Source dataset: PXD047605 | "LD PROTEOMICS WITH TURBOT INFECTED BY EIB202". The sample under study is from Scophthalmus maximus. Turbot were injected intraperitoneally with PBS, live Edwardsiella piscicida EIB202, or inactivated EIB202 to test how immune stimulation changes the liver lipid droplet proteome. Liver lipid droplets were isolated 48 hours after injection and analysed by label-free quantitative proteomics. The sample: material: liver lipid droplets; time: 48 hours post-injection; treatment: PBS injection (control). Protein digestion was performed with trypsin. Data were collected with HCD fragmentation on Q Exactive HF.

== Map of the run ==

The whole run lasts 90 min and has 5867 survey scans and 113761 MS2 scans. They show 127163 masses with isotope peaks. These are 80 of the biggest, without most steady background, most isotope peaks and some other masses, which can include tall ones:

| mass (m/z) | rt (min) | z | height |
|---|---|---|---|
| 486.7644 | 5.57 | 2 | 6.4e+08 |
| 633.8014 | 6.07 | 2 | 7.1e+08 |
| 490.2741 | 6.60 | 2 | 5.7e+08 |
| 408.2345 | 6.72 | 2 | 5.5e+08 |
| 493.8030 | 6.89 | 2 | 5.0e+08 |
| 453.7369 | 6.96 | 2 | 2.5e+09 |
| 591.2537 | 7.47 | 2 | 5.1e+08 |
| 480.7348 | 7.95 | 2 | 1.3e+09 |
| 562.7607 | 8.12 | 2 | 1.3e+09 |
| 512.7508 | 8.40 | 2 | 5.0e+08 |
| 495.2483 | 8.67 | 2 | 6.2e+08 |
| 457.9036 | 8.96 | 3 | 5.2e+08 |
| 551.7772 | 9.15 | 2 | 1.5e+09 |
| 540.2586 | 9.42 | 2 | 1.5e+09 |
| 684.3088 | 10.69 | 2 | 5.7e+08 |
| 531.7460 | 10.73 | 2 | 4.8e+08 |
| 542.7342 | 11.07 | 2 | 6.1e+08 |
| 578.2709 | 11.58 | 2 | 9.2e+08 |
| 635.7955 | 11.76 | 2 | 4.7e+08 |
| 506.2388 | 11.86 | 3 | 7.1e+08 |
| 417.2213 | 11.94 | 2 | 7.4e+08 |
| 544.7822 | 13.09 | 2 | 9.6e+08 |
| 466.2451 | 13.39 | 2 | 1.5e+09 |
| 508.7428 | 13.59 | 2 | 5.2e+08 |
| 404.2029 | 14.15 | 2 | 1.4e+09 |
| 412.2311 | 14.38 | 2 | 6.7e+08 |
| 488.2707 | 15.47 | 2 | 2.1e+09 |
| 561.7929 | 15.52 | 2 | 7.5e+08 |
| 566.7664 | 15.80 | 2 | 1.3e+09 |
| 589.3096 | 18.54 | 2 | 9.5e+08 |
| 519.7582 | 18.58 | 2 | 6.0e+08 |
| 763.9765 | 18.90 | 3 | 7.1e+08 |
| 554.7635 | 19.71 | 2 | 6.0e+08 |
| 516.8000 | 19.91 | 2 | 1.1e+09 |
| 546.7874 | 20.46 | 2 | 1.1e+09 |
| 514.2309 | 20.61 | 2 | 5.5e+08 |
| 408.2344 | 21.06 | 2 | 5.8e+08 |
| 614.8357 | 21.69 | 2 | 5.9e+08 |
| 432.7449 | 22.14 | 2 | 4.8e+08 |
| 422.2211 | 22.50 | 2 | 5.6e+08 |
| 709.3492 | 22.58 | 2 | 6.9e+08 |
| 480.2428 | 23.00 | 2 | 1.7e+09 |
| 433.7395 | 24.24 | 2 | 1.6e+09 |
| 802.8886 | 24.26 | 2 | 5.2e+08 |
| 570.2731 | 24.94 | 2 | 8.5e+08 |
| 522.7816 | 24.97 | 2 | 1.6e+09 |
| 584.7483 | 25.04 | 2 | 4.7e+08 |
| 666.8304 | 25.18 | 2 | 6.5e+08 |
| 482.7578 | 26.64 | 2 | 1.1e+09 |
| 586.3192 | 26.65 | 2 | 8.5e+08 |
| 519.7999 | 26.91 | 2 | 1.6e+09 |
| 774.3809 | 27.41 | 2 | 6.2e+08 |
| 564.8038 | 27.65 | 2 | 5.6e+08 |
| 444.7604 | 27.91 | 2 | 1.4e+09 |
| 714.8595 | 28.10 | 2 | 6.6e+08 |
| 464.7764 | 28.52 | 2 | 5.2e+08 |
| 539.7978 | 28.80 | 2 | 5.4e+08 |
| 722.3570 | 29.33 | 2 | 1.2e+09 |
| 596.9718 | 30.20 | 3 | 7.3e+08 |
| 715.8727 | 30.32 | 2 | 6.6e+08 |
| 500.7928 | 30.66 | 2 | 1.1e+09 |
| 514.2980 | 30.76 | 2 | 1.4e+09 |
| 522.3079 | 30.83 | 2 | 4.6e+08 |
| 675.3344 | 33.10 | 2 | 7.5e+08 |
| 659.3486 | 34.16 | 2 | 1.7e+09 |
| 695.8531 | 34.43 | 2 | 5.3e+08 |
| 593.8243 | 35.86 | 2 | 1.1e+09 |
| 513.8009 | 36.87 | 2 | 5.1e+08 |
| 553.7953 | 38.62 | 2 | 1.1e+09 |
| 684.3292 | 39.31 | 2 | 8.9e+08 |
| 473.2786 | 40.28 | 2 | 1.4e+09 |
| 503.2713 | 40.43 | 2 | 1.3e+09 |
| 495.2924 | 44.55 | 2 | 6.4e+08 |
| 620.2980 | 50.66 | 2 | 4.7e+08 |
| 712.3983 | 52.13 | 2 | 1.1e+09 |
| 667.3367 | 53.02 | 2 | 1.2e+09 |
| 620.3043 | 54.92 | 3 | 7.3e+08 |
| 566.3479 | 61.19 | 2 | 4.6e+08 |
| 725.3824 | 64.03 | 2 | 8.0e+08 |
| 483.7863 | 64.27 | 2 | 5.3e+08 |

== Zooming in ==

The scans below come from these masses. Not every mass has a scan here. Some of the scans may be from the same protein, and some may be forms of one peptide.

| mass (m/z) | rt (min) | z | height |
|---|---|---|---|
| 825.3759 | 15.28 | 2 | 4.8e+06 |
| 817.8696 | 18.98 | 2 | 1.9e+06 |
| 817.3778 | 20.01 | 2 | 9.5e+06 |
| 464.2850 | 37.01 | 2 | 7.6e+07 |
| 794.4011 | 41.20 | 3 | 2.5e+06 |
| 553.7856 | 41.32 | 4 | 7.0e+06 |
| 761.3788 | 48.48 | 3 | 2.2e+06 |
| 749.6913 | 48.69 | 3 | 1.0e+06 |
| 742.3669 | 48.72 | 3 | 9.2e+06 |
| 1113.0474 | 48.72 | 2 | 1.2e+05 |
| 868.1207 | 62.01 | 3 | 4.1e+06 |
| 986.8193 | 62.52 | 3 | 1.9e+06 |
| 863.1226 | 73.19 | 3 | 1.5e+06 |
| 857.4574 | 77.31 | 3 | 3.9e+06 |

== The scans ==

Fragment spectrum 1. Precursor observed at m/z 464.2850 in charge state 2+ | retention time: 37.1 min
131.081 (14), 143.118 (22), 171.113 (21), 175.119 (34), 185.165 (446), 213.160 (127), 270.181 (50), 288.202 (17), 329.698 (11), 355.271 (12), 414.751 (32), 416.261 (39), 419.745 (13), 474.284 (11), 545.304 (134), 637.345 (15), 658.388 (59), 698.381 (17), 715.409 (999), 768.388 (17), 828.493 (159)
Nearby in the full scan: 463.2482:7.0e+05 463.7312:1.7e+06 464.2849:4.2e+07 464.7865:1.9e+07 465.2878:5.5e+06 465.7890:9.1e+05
Matched peaks:
  175.119 y1 +R
  288.202 y2 +L
  416.261 y3 +Q
  545.304 y4 +E
  658.388 y5 +L
  329.698 y5^2
  715.409 y6 +G
  828.493 y7 +L
  414.751 y7^2
  213.160 b2 +VL
  270.181 b3 +G
  698.381 y6-NH3
  185.165 a2
  143.118 int(LG-CO)
  171.113 int(LG)
Assignment: VLGLEQLR
Confidence in the match: high, 99%
Could also be: none in contention
From: Choline dehydrogenase (CHDH, A0A8D3AK00)

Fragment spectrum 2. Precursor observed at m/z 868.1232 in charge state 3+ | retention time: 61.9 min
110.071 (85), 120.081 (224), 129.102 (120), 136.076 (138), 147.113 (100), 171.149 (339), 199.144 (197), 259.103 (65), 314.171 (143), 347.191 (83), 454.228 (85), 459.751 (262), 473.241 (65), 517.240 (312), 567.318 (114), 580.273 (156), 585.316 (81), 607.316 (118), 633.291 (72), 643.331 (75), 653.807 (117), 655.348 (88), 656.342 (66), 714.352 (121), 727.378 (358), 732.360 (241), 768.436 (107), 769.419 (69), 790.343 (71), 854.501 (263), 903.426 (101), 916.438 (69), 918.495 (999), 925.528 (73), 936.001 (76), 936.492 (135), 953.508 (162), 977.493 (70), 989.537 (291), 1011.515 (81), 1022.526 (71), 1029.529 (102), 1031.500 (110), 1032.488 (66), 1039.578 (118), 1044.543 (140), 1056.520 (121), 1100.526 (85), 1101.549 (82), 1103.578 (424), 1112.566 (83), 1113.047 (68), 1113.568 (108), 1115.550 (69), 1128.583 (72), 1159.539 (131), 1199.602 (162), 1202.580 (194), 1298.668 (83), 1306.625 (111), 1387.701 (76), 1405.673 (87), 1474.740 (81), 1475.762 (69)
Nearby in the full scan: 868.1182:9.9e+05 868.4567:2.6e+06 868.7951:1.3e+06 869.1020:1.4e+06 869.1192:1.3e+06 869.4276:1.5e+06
Matched peaks:
  147.113 y1 +K
  347.191 y3 +AE
  607.316 y5 +M(ox)I
  918.495 y8 +PTI
  459.751 y8^2
  989.537 y9 +A
  1103.578 y10 +N
  1474.740 y14
  936.001 y18^2
  199.144 b2 +VV
  314.171 b3 +D
  585.316 b6 +ASI
  732.360 b7 +M(ox)
  916.438 b9 +PS
  1029.529 b10 +I
  1128.583 b11 +V
  129.102 y1-H2O
  854.501 y8-CH4SO
  925.528 y9-CH4SO
  1039.578 y10-CH4SO
  454.228 b5-H2O
  567.318 b6-H2O
  714.352 b7-H2O
  1011.515 b10-H2O
  171.149 a2
  259.103 int(SGN)
Assignment: VVDASIM(ox)PSIVSGNLNAPTIM(ox)IAEK
Confidence in the match: high, 99%
Could also be: none in contention
From: Choline dehydrogenase (CHDH, A0A8D3AK00)

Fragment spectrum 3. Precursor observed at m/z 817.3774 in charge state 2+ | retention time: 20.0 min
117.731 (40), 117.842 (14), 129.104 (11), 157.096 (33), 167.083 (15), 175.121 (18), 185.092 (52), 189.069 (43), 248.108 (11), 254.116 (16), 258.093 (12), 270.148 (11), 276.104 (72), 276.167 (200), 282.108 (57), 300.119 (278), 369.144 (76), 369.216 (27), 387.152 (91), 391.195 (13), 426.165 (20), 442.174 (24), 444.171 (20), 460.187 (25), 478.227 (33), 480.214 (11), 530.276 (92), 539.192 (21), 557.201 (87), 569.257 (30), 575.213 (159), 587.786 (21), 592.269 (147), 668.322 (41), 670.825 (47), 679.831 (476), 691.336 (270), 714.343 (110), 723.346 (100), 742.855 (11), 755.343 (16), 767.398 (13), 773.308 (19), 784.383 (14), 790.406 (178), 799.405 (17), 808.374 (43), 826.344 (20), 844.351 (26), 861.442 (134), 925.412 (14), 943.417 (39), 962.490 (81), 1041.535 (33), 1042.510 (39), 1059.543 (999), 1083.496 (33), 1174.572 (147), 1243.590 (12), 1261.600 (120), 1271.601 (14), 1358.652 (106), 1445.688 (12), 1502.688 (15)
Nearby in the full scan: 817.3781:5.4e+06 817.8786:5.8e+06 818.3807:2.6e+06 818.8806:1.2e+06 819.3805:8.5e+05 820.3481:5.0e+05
Matched peaks:
  175.121 y1 +R
  276.167 y2 +T
  391.195 y3 +D
  478.227 y4 +S
  592.269 y5 +N
  691.336 y6 +V
  790.406 y7 +V
  861.442 y8 +A
  962.490 y9 +T
  1059.543 y10 +P
  530.276 y10^2
  1174.572 y11 +D
  587.786 y11^2
  1261.600 y12 +S
  1358.652 y13 +P
  679.831 y13^2
  1445.688 y14 +S
  723.346 y14^2
  189.069 b2 +MG
  276.104 b3 +S
  460.187 b5 +PS
  575.213 b6 +D
  773.308 b8 +PT
  844.351 b9 +A
  943.417 b10 +V
  1041.535 y10-H2O
  1042.510 y10-NH3
  1243.590 y12-H2O
  670.825 y13-H2O^2
  714.343 y14-H2O^2
  742.855 y15-H2O^2
  258.093 b3-H2O
  442.174 b5-H2O
  557.201 b6-H2O
  826.344 b9-H2O
  925.412 b10-H2O
  248.108 a3
  808.374 p-H2O^2
  157.096 int(SP-CO)
  167.083 int(SP-H2O)
  185.092 int(SP)
  282.108 int(PSD-H2O)
  300.119 int(PSD)
  387.152 int(SPSD)
  569.257 int(PSDPTA)
Assignment: MGSPSDPTAVVNSDTR
Confidence in the match: high, 99%
Could also be: none in contention
From: Choline dehydrogenase (CHDH, A0A8D3AK00)

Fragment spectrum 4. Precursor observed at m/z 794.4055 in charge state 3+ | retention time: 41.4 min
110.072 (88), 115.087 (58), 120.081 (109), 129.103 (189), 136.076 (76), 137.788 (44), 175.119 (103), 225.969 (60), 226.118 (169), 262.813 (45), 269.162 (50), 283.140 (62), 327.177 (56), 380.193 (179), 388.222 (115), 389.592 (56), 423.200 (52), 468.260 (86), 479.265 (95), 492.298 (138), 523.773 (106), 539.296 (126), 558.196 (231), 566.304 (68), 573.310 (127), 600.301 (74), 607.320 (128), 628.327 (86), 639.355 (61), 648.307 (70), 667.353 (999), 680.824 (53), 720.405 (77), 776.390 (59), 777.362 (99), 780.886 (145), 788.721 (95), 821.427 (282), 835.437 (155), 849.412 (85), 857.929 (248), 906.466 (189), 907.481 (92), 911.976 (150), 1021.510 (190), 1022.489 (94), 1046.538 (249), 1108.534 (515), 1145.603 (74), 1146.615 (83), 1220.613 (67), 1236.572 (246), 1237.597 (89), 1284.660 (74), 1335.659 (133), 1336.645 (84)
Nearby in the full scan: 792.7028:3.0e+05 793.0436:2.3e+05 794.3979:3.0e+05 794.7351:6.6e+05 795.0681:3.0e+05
Matched peaks:
  175.119 y1 +R
  492.298 y4 +AFV
  607.320 y5 +D
  720.405 y6 +I
  835.437 y7 +D
  906.466 y8 +A
  1021.510 y9 +D
  1108.534 y10 +S
  1236.572 y11 +Q
  1335.659 y12 +V
  780.886 y14^2 +PQ
  857.929 y16^2 +PG
  539.296 b5
  667.353 b6 +Q
  821.427 b8 +PG
  1046.538 b10 +PQ
  523.773 b10^2
  1145.603 b11 +V
  573.310 b11^2
  849.412 y16-NH3^2
  423.200 b4-NH3
  628.327 b12-H2O^2
  639.355 a6
  788.721 p-NH3^3
  226.118 int(QP)
  283.140 int(QPG)
  380.193 int(QPGP)
  479.265 int(PGPQV)
  120.081 imm F
  1146.615 b11+i
Assignment: RGPEVQPGPQVQSDADIDAFVR
Confidence in the match: fairly high, 90%
Could also be: none in contention
From: Choline dehydrogenase (CHDH, A0A8D3AK00)

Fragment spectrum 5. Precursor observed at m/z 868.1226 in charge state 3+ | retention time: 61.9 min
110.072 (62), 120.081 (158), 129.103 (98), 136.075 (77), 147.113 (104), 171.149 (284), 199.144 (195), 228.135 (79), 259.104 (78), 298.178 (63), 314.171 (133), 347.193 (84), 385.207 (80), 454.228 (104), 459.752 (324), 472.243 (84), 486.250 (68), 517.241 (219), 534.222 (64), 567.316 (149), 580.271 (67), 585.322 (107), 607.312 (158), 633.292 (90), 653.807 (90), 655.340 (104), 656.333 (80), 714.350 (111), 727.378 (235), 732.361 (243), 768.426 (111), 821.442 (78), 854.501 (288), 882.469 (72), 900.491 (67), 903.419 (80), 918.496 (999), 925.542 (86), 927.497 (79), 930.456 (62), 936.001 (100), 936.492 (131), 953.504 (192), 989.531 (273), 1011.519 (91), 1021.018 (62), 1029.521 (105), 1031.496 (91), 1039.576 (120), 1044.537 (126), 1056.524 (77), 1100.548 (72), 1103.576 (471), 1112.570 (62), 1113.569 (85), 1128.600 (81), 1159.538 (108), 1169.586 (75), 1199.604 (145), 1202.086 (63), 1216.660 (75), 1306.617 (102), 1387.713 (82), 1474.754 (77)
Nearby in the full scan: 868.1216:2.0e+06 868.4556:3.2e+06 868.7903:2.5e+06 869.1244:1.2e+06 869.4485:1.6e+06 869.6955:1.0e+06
The same precursor as scan 2 and at about the same time. The peaks in common include that scan's y3, y5, y8, y8^2, y9, y10, y14 and y18^2.
Matched peaks:
  147.113 y1 +K
  347.193 y3 +AE
  607.312 y5 +M(ox)I
  821.442 y7 +TI
  918.496 y8 +P
  459.752 y8^2
  989.531 y9 +A
  1103.576 y10 +N
  1216.660 y11 +L
  1387.713 y13 +GN
  1474.754 y14 +S
  936.001 y18^2
  199.144 b2 +VV
  314.171 b3 +D
  385.207 b4 +A
  472.243 b5 +S
  585.322 b6 +I
  732.361 b7 +M(ox)
  1029.521 b10 +PSI
  1128.600 b11 +V
  129.103 y1-H2O
  854.501 y8-CH4SO
  900.491 y8-H2O
  1039.576 y10-CH4SO
  927.497 y18-NH3^2
  454.228 b5-H2O
  567.316 b6-H2O
  714.350 b7-H2O
  1011.519 b10-H2O
  171.149 a2
  228.135 int(NL)
  259.104 int(SGN)
  298.178 int(PSI)
Assignment: VVDASIM(ox)PSIVSGNLNAPTIM(ox)IAEK
Confidence in the match: high, 99%
Could also be: none in contention
From: Choline dehydrogenase (CHDH, A0A8D3AK00)

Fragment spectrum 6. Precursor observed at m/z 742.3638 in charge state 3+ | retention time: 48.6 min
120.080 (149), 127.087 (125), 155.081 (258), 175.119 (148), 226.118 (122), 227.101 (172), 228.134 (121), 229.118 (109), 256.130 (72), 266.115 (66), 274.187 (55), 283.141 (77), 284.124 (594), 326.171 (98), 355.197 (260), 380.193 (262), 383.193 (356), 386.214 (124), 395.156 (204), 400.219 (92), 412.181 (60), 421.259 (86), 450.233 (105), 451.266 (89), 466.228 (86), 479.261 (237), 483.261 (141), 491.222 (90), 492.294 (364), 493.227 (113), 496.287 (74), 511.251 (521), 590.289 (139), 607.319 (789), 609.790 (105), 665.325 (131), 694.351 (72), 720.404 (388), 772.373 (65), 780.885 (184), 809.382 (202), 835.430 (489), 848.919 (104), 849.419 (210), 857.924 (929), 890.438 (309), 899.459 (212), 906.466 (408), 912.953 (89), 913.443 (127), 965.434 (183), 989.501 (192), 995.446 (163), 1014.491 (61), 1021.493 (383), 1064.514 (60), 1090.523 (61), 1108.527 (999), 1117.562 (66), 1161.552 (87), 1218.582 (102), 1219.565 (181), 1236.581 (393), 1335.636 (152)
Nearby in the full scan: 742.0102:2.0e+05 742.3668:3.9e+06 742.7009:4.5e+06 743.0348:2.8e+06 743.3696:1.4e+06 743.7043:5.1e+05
Against scan 4, this peptide measures about 156.13 Da lighter. Shared peaks include that scan's y6, y7, y8, y9, y10, y11, y14^2 and y16^2.
Matched peaks:
  175.119 y1 +R
  274.187 y2 +V
  421.259 y3 +F
  492.294 y4 +A
  607.319 y5 +D
  720.404 y6 +I
  835.430 y7 +D
  906.466 y8 +A
  1021.493 y9 +D
  1108.527 y10 +S
  1236.581 y11 +Q
  780.885 y14^2 +PQV
  857.924 y16^2 +PG
  155.081 b2 +GP
  284.124 b3 +E
  383.193 b4 +V
  511.251 b5 +Q
  665.325 b7 +PG
  890.438 b9 +PQ
  989.501 b10 +V
  1117.562 b11 +Q
  1090.523 y10-H2O
  1218.582 y11-H2O
  1219.565 y11-NH3
  609.790 y11-H2O^2
  772.373 y14-NH3^2
  848.919 y16-H2O^2
  912.953 y17-H2O^2
  913.443 y17-NH3^2
  266.115 b3-H2O
  590.289 b6-H2O
  127.087 a2
  256.130 a3
  355.197 a4
  226.118 int(QP)
  227.101 int(PE)
  228.134 int(VQ)
  229.118 int(EV)
  283.141 int(QPG)
  326.171 int(PEV)
  479.261 int(PGPQV)
  120.080 imm F
  849.419 y16-H2O^2+i
Assignment: GPEVQPGPQVQSDADIDAFVR
Confidence in the match: high, 99%
Could also be: none in contention
From: Choline dehydrogenase (CHDH, A0A8D3AK00)
Likely also present: HELGVADDGAVFDPSTLDPNR, charge 3, m/z 742.35; its peaks: b3 380.193, y3 386.214, y8 899.459, b10 965.434, y10 1161.552

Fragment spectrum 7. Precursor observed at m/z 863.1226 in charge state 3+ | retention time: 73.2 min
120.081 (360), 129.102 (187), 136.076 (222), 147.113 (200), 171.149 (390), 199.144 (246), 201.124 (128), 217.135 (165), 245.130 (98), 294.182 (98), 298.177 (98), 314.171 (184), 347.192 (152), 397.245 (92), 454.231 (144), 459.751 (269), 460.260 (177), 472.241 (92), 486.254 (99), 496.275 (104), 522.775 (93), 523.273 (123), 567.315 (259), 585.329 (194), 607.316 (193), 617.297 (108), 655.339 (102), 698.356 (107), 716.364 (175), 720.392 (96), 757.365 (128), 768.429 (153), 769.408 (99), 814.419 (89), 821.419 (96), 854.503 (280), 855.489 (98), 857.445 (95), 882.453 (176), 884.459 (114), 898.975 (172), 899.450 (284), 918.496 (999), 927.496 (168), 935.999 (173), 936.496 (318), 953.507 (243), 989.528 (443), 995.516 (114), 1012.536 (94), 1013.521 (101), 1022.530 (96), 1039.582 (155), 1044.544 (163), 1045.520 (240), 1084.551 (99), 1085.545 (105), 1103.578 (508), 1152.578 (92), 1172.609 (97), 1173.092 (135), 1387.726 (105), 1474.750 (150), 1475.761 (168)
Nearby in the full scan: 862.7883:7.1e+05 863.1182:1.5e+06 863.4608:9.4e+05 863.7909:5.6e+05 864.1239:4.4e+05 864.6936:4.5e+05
Matched peaks:
  147.113 y1 +K
  347.192 y3 +AE
  607.316 y5 +M(ox)I
  720.392 y6 +I
  918.496 y8 +PT
  459.751 y8^2
  989.528 y9 +A
  1103.578 y10 +N
  1387.726 y13 +GNL
  1474.750 y14 +S
  935.999 y18^2
  199.144 b2 +VV
  314.171 b3 +D
  472.241 b5 +AS
  585.329 b6 +I
  716.364 b7 +M
  1013.521 b10 +PSI
  129.102 y1-H2O
  854.503 y8-CH4SO
  1039.582 y10-CH4SO
  927.496 y18-NH3^2
  454.231 b5-H2O
  567.315 b6-H2O
  698.356 b7-H2O
  995.516 b10-H2O
  171.149 a2
  201.124 int(SI)
  217.135 int(IM-CO)
  245.130 int(IM)
  298.177 int(PSI)
  397.245 int(PSIV)
  936.496 y18^2+i
  1475.761 y14+i
Assignment: VVDASIMPSIVSGNLNAPTIM(ox)IAEK at M+1
Confidence in the match: high, 99%
Could also be: none in contention
From: Choline dehydrogenase (CHDH, A0A8D3AK00)

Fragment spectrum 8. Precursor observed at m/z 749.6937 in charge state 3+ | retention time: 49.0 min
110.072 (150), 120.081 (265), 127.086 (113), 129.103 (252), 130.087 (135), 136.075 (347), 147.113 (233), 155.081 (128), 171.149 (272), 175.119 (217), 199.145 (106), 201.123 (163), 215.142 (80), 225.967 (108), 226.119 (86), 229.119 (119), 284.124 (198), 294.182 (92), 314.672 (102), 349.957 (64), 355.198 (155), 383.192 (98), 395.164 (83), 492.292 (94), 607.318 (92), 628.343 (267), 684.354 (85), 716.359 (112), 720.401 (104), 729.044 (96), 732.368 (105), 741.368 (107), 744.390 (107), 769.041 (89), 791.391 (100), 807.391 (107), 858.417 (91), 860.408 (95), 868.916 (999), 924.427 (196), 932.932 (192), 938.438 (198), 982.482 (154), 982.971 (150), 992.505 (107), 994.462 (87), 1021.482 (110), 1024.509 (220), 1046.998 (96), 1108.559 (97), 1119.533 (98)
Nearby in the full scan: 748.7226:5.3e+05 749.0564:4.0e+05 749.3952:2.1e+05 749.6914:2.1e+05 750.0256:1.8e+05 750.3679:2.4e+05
Matched peaks: nothing assigned
Assignment: unidentified

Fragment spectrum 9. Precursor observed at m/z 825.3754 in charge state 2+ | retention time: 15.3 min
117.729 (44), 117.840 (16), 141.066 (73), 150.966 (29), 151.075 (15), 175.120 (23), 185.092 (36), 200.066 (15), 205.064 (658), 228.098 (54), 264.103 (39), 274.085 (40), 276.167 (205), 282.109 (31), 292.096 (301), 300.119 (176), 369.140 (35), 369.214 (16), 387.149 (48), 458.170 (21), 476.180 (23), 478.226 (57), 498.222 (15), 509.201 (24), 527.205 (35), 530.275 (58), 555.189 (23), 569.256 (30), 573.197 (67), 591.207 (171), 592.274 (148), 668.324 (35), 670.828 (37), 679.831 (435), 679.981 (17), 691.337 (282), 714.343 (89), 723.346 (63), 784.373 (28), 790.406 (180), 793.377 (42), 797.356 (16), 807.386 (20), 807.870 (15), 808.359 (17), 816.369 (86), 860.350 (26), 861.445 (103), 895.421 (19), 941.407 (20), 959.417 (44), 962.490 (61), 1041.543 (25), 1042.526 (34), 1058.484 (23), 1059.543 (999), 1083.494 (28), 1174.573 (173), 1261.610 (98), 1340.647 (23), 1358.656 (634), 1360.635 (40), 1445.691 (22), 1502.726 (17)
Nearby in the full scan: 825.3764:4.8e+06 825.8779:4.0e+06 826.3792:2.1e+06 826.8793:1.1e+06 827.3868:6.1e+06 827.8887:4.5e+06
Compared with scan 3, this peptide measures about 16.00 Da heavier. Shared peaks include scan 3's y10, y10^2, y11, y12, y13, y13^2, y14 and y14^2. Moved by the same mass: scan 3's b2 to 205.064, b3 to 292.096, b5 to 476.180, b6 to 591.207, b9 to 860.350.
Matched peaks:
  175.120 y1 +R
  276.167 y2 +T
  478.226 y4 +SD
  592.274 y5 +N
  691.337 y6 +V
  790.406 y7 +V
  861.445 y8 +A
  962.490 y9 +T
  1059.543 y10 +P
  530.275 y10^2
  1174.573 y11 +D
  1261.610 y12 +S
  1358.656 y13 +P
  679.831 y13^2
  1445.691 y14 +S
  723.346 y14^2
  205.064 b2 +M(ox)G
  292.096 b3 +S
  476.180 b5 +PS
  591.207 b6 +D
  860.350 b9 +PTA
  959.417 b10 +V
  1058.484 b11 +V
  1041.543 y10-H2O
  1042.526 y10-NH3
  1340.647 y13-H2O
  670.828 y13-H2O^2
  714.343 y14-H2O^2
  141.066 b2-CH4SO
  228.098 b3-CH4SO
  274.085 b3-H2O
  458.170 b5-H2O
  573.197 b6-H2O
  895.421 b10-CH4SO
  941.407 b10-H2O
  264.103 a3
  793.377 p-CH4SO^2
  816.369 p-H2O^2
  185.092 int(SP)
  282.109 int(PSD-H2O)
  300.119 int(PSD)
  369.214 int(PTAV)
  387.149 int(SPSD)
  498.222 int(PSDPT)
  569.256 int(PSDPTA)
Assignment: M(ox)GSPSDPTAVVNSDTR
Confidence in the match: high, 99%
Could also be: none in contention
From: Choline dehydrogenase (CHDH, A0A8D3AK00)

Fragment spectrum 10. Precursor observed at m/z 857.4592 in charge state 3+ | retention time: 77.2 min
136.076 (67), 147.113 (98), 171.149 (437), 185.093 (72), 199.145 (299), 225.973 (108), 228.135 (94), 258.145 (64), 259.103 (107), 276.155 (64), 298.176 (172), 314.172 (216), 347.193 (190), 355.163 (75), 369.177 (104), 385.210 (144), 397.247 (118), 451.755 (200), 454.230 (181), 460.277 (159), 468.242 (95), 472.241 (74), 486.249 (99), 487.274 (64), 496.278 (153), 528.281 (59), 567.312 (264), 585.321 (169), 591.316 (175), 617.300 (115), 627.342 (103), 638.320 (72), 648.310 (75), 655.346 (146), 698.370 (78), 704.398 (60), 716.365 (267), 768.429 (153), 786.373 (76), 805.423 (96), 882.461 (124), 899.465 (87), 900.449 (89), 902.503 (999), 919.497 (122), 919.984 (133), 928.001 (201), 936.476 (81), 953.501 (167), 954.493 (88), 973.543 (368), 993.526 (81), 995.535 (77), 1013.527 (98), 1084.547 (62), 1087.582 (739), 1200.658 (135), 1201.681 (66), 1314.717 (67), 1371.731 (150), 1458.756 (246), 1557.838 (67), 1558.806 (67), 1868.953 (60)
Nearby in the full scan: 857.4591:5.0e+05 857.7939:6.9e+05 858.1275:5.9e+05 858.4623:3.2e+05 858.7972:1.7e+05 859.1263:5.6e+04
Compared with scan 5, this peptide measures about 31.99 Da lighter. The peaks in common include scan 5's b2, b3, b4, b5, b6, y1 and y3.
Matched peaks:
  147.113 y1 +K
  276.155 y2 +E
  347.193 y3 +A
  460.277 y4 +I
  591.316 y5 +M
  704.398 y6 +I
  902.503 y8 +PT
  451.755 y8^2
  973.543 y9 +A
  487.274 y9^2
  1087.582 y10 +N
  1200.658 y11 +L
  1314.717 y12 +N
  1371.731 y13 +G
  1458.756 y14 +S
  1557.838 y15 +V
  928.001 y18^2 +PSI
  993.526 y19^2 +M
  199.145 b2 +VV
  314.172 b3 +D
  385.210 b4 +A
  472.241 b5 +S
  585.321 b6 +I
  716.365 b7 +M
  900.449 b9 +PS
  1013.527 b10 +I
  258.145 y2-H2O
  919.497 y18-NH3^2
  454.230 b5-H2O
  567.312 b6-H2O
  171.149 a2
  185.093 int(PS)
  228.135 int(NL)
  259.103 int(SGN)
  298.176 int(PSI)
  397.247 int(PSIV)
Assignment: VVDASIMPSIVSGNLNAPTIMIAEK
Confidence in the match: high, 99%
Could also be: none in contention
From: Choline dehydrogenase (CHDH, A0A8D3AK00)

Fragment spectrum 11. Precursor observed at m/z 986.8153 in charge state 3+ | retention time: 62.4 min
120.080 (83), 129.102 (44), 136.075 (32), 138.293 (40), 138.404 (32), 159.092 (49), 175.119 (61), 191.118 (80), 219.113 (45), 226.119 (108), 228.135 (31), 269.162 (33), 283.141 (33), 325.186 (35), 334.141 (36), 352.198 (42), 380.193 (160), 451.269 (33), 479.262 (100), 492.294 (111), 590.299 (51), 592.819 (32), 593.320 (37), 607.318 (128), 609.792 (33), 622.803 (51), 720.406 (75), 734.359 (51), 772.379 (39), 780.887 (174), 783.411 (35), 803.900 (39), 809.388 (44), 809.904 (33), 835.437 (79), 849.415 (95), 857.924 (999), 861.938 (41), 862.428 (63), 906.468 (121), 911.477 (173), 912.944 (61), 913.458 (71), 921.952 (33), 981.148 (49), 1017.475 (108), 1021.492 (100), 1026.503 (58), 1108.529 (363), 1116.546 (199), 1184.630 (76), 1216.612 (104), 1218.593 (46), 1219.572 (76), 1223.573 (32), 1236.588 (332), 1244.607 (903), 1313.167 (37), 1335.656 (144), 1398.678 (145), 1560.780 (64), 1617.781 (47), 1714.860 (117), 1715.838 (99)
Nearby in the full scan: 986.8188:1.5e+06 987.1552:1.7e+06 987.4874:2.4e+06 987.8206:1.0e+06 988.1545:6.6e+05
Against scan 4, this peptide measures about 577.23 Da heavier. Recurring here: that scan's y7, y8, y9, y10, y11, y12, y14^2 and y16^2. Moved by the same mass, divided by the ion's charge: that scan's b5 to 1116.546 (b10 here), b6 to 1244.607 (b11 here), b8 to 1398.678 (b13 here), b11^2 to 861.938 (b16^2 here).
Matched peaks:
  175.119 y1 +R
  492.294 y4 +AFV
  607.318 y5 +D
  720.406 y6 +I
  835.437 y7 +D
  906.468 y8 +A
  1021.492 y9 +D
  1108.529 y10 +S
  1236.588 y11 +Q
  1335.656 y12 +V
  1560.780 y14 +PQ
  780.887 y14^2
  1617.781 y15 +G
  809.388 y15^2
  1714.860 y16 +P
  857.924 y16^2
  921.952 y17^2 +Q
  1313.167 y24^2
  219.113 b2 +AF
  334.141 b3 +D
  734.359 b6 +PFR
  1017.475 b9 +GPE
  1116.546 b10 +V
  1244.607 b11 +Q
  622.803 b11^2
  1398.678 b13 +PG
  861.938 b16^2 +PQV
  590.299 y5-NH3
  352.198 y6-NH3^2
  1218.593 y11-H2O
  1219.572 y11-NH3
  609.792 y11-H2O^2
  772.379 y14-NH3^2
  849.415 y16-NH3^2
  912.944 y17-H2O^2
  803.900 b15-NH3^2
  191.118 a2
  1216.612 a11
  981.148 p-NH3^3
  226.119 int(QP)
  228.135 int(VQ)
  283.141 int(QPG)
  325.186 int(VQP)
  380.193 int(QPGP)
  479.262 int(PGPQV)
  120.080 imm F
Assignment: AFDPFRGPEVQPGPQVQSDADIDAFVR
Confidence in the match: high, 99%
Could also be: none in contention
From: Choline dehydrogenase (CHDH, A0A8D3AK00)

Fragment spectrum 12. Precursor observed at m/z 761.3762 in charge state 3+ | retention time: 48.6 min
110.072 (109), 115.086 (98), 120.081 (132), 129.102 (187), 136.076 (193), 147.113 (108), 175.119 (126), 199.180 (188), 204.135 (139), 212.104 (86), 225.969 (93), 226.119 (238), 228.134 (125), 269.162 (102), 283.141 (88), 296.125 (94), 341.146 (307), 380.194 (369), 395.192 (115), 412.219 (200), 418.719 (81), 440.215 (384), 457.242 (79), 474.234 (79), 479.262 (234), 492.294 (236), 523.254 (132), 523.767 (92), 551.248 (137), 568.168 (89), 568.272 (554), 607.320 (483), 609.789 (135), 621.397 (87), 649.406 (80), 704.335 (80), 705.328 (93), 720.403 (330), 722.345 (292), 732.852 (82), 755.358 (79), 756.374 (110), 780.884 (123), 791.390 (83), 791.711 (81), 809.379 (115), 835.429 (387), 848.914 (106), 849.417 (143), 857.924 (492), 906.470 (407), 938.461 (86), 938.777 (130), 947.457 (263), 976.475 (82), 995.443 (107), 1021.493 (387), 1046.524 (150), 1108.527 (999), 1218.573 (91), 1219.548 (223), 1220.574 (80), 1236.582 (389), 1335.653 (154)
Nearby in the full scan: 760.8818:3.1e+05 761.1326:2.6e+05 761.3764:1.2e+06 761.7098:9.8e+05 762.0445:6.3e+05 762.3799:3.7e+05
Matched peaks:
  175.119 y1 +R
  492.294 y4 +AFV
  607.320 y5 +D
  720.403 y6 +I
  835.429 y7 +D
  906.470 y8 +A
  1021.493 y9 +D
  1108.527 y10 +S
  1236.582 y11 +Q
  1335.653 y12 +V
  780.884 y14^2 +PQ
  857.924 y16^2 +PG
  212.104 b2 +(cam)-GP
  341.146 b3 +E
  440.215 b4 +V
  568.272 b5 +Q
  722.345 b7 +PG
  947.457 b9 +PQ
  1046.524 b10 +V
  1218.573 y11-H2O
  1219.548 y11-NH3
  609.789 y11-H2O^2
  848.914 y16-H2O^2
  849.417 y16-NH3^2
  551.248 b5-NH3
  704.335 b7-H2O
  705.328 b7-NH3
  412.219 a4
  226.119 int(QP)
  228.134 int(VQ)
  283.141 int(QPG)
  380.194 int(QPGP)
  479.262 int(PGPQV)
  120.081 imm F
Assignment: (cam)-GPEVQPGPQVQSDADIDAFVR
Confidence in the match: very low, 25%
Could also be: GPE(cam)VQPGPQVQSDADIDAFVR - very low, 10%
From: Choline dehydrogenase (CHDH, A0A8D3AK00), if the peptide is right

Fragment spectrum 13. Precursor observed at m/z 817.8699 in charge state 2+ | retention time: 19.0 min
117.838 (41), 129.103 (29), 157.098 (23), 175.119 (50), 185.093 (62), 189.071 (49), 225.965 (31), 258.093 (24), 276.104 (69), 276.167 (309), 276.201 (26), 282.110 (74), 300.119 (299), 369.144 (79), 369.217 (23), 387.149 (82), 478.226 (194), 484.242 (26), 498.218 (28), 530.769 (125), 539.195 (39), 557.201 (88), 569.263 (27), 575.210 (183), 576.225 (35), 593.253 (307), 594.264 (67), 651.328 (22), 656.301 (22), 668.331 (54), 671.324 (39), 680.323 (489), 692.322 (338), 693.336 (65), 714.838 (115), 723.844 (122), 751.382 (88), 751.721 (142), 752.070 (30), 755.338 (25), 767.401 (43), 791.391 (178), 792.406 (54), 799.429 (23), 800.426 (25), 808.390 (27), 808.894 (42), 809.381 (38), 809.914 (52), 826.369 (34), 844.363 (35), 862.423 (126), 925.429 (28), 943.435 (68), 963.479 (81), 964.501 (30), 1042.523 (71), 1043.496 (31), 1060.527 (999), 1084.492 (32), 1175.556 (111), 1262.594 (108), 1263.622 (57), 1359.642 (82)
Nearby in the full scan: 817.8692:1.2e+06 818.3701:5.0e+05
Against scan 3, the neutral mass is about 0.99 Da heavier. Shared peaks include scan 3's b2, b3, b6, b9, b10, y1, y2 and y4. Moved by the same mass: that scan's y5 to 593.253, y6 to 692.322, y7 to 791.391, y8 to 862.423, y9 to 963.479.
Matched peaks:
  175.119 y1 +R
  276.167 y2 +T
  478.226 y4 +SD
  593.253 y5 +N(deam)
  692.322 y6 +V
  791.391 y7 +V
  862.423 y8 +A
  963.479 y9 +T
  1060.527 y10 +P
  530.769 y10^2
  1175.556 y11 +D
  1262.594 y12 +S
  1359.642 y13 +P
  680.323 y13^2
  723.844 y14^2 +S
  189.071 b2 +MG
  276.104 b3 +S
  575.210 b6 +PSD
  844.363 b9 +PTA
  943.435 b10 +V
  576.225 y5-NH3
  1042.523 y10-H2O
  1043.496 y10-NH3
  671.324 y13-H2O^2
  714.838 y14-H2O^2
  258.093 b3-H2O
  557.201 b6-H2O
  157.098 int(SP-CO)
  185.093 int(SP)
  282.110 int(PSD-H2O)
  300.119 int(PSD)
  369.217 int(PTAV)
  387.149 int(SPSD)
  498.218 int(PSDPT)
Assignment: MGSPSDPTAVVN(deam)SDTR
Confidence in the match: high, 99%
Could also be: none in contention
From: Choline dehydrogenase (CHDH, A0A8D3AK00)

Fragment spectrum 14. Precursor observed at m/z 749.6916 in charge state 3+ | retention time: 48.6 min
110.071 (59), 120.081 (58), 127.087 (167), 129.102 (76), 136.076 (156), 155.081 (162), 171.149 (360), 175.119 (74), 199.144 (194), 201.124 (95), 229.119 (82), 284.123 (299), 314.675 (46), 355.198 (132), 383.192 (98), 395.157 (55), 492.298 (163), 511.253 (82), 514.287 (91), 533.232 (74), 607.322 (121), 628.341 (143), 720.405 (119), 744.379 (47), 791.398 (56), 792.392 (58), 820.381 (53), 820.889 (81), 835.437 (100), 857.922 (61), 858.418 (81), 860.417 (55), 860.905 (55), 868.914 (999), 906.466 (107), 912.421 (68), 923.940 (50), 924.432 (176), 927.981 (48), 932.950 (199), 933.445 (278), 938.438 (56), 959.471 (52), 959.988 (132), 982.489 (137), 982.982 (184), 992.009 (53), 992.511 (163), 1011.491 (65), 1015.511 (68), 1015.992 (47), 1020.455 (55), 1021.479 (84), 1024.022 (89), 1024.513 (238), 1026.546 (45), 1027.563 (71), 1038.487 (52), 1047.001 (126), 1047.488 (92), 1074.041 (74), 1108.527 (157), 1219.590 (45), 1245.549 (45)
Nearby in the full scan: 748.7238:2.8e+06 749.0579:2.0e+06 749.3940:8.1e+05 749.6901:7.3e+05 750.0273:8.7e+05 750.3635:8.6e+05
Matched peaks: nothing assigned
Assignment: not identified

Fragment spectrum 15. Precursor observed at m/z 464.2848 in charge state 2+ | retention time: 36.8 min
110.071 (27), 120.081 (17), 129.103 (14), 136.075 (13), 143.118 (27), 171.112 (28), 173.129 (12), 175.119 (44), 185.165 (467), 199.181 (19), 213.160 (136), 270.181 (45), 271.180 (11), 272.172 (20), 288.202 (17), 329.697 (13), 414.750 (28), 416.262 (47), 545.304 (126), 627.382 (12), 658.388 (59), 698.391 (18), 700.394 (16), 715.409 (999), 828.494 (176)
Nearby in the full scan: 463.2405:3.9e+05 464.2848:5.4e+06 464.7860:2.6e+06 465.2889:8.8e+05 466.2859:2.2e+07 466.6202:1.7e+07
The same precursor as scan 1 and at about the same time. Recurring here: that scan's y2, y3, y4, y5, y5^2, y6, y7 and y7^2.
Matched peaks:
  175.119 y1 +R
  288.202 y2 +L
  416.262 y3 +Q
  545.304 y4 +E
  658.388 y5 +L
  329.697 y5^2
  715.409 y6 +G
  828.494 y7 +L
  414.750 y7^2
  213.160 b2 +VL
  270.181 b3 +G
  271.180 y2-NH3
  185.165 a2
  143.118 int(LG-CO)
  171.112 int(LG)
Assignment: VLGLEQLR
Confidence in the match: high, 99%
Could also be: none in contention
From: Choline dehydrogenase (CHDH, A0A8D3AK00)

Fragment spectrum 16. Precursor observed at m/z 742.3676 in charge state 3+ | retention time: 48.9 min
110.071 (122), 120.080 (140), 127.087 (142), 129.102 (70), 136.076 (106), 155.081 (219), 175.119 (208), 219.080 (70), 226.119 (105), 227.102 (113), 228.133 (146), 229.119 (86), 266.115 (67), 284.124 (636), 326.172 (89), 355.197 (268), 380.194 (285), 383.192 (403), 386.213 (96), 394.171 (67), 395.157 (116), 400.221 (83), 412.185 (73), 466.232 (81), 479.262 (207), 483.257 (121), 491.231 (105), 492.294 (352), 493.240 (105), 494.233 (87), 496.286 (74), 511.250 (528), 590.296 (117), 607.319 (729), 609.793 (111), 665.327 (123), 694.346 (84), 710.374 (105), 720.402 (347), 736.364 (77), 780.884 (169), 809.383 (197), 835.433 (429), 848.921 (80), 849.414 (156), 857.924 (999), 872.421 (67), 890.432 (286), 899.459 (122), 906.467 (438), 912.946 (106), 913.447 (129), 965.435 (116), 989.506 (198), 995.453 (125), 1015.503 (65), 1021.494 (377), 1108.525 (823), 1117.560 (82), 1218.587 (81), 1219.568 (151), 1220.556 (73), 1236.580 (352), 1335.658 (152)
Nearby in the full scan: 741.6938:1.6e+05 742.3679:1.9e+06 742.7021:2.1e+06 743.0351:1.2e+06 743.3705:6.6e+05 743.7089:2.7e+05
The same precursor as scan 6 and at about the same time. Recurring here: scan 6's y6, y7, y8, y9, y10, y11, y14^2 and y16^2.
Matched peaks:
  175.119 y1 +R
  492.294 y4 +AFV
  607.319 y5 +D
  720.402 y6 +I
  835.433 y7 +D
  906.467 y8 +A
  1021.494 y9 +D
  1108.525 y10 +S
  1236.580 y11 +Q
  1335.658 y12 +V
  780.884 y14^2 +PQ
  857.924 y16^2 +PG
  155.081 b2 +GP
  284.124 b3 +E
  383.192 b4 +V
  511.250 b5 +Q
  665.327 b7 +PG
  890.432 b9 +PQ
  989.506 b10 +V
  1117.560 b11 +Q
  1218.587 y11-H2O
  1219.568 y11-NH3
  609.793 y11-H2O^2
  848.921 y16-H2O^2
  849.414 y16-NH3^2
  912.946 y17-H2O^2
  913.447 y17-NH3^2
  266.115 b3-H2O
  493.240 b5-H2O
  590.296 b6-H2O
  872.421 b9-H2O
  127.087 a2
  355.197 a4
  483.257 a5
  736.364 p-H2O^3
  226.119 int(QP)
  227.102 int(PE)
  228.133 int(VQ)
  229.119 int(EV)
  326.172 int(PEV)
  479.262 int(PGPQV)
  120.080 imm F
Assignment: GPEVQPGPQVQSDADIDAFVR
Confidence in the match: high, 99%
Could also be: none in contention
From: Choline dehydrogenase (CHDH, A0A8D3AK00)
Likely also present: HELGVADDGAVFDPSTLDPNR, charge 3, m/z 742.35; its peaks: b3 380.194, y3 386.213, y8 899.459, b10 965.435

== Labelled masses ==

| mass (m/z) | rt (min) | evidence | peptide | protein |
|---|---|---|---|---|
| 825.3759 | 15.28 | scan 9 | M(ox)GSPSDPTAVVNSDTR | CHDH |
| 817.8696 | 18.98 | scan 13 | MGSPSDPTAVVN(deam)SDTR | CHDH |
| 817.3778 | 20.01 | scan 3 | MGSPSDPTAVVNSDTR | CHDH |
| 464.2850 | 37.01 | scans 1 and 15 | VLGLEQLR | CHDH |
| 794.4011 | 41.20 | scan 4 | RGPEVQPGPQVQSDADIDAFVR | CHDH |
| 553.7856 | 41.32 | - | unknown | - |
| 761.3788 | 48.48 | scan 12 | (cam)-GPEVQPGPQVQSDADIDAFVR (only a guess) | CHDH, if the peptide is right |
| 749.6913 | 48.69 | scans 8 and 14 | unknown | - |
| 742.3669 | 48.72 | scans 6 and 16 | GPEVQPGPQVQSDADIDAFVR | CHDH |
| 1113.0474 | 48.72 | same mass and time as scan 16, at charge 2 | GPEVQPGPQVQSDADIDAFVR | CHDH |
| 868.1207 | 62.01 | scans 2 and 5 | VVDASIM(ox)PSIVSGNLNAPTIM(ox)IAEK | CHDH |
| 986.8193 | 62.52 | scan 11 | AFDPFRGPEVQPGPQVQSDADIDAFVR | CHDH |
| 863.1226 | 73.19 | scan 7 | VVDASIMPSIVSGNLNAPTIM(ox)IAEK at M+1 | CHDH |
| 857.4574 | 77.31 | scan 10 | VVDASIMPSIVSGNLNAPTIMIAEK | CHDH |

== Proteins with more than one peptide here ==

- Scans 1, 2, 3, 4, 5, 6, 7, 9, 10, 11, 13, 15 and 16: 6 peptides of Choline dehydrogenase (CHDH, A0A8D3AK00). These scans cover residues 512-538 and 553-601 of its 629 residues. Scan 12 may belong here too.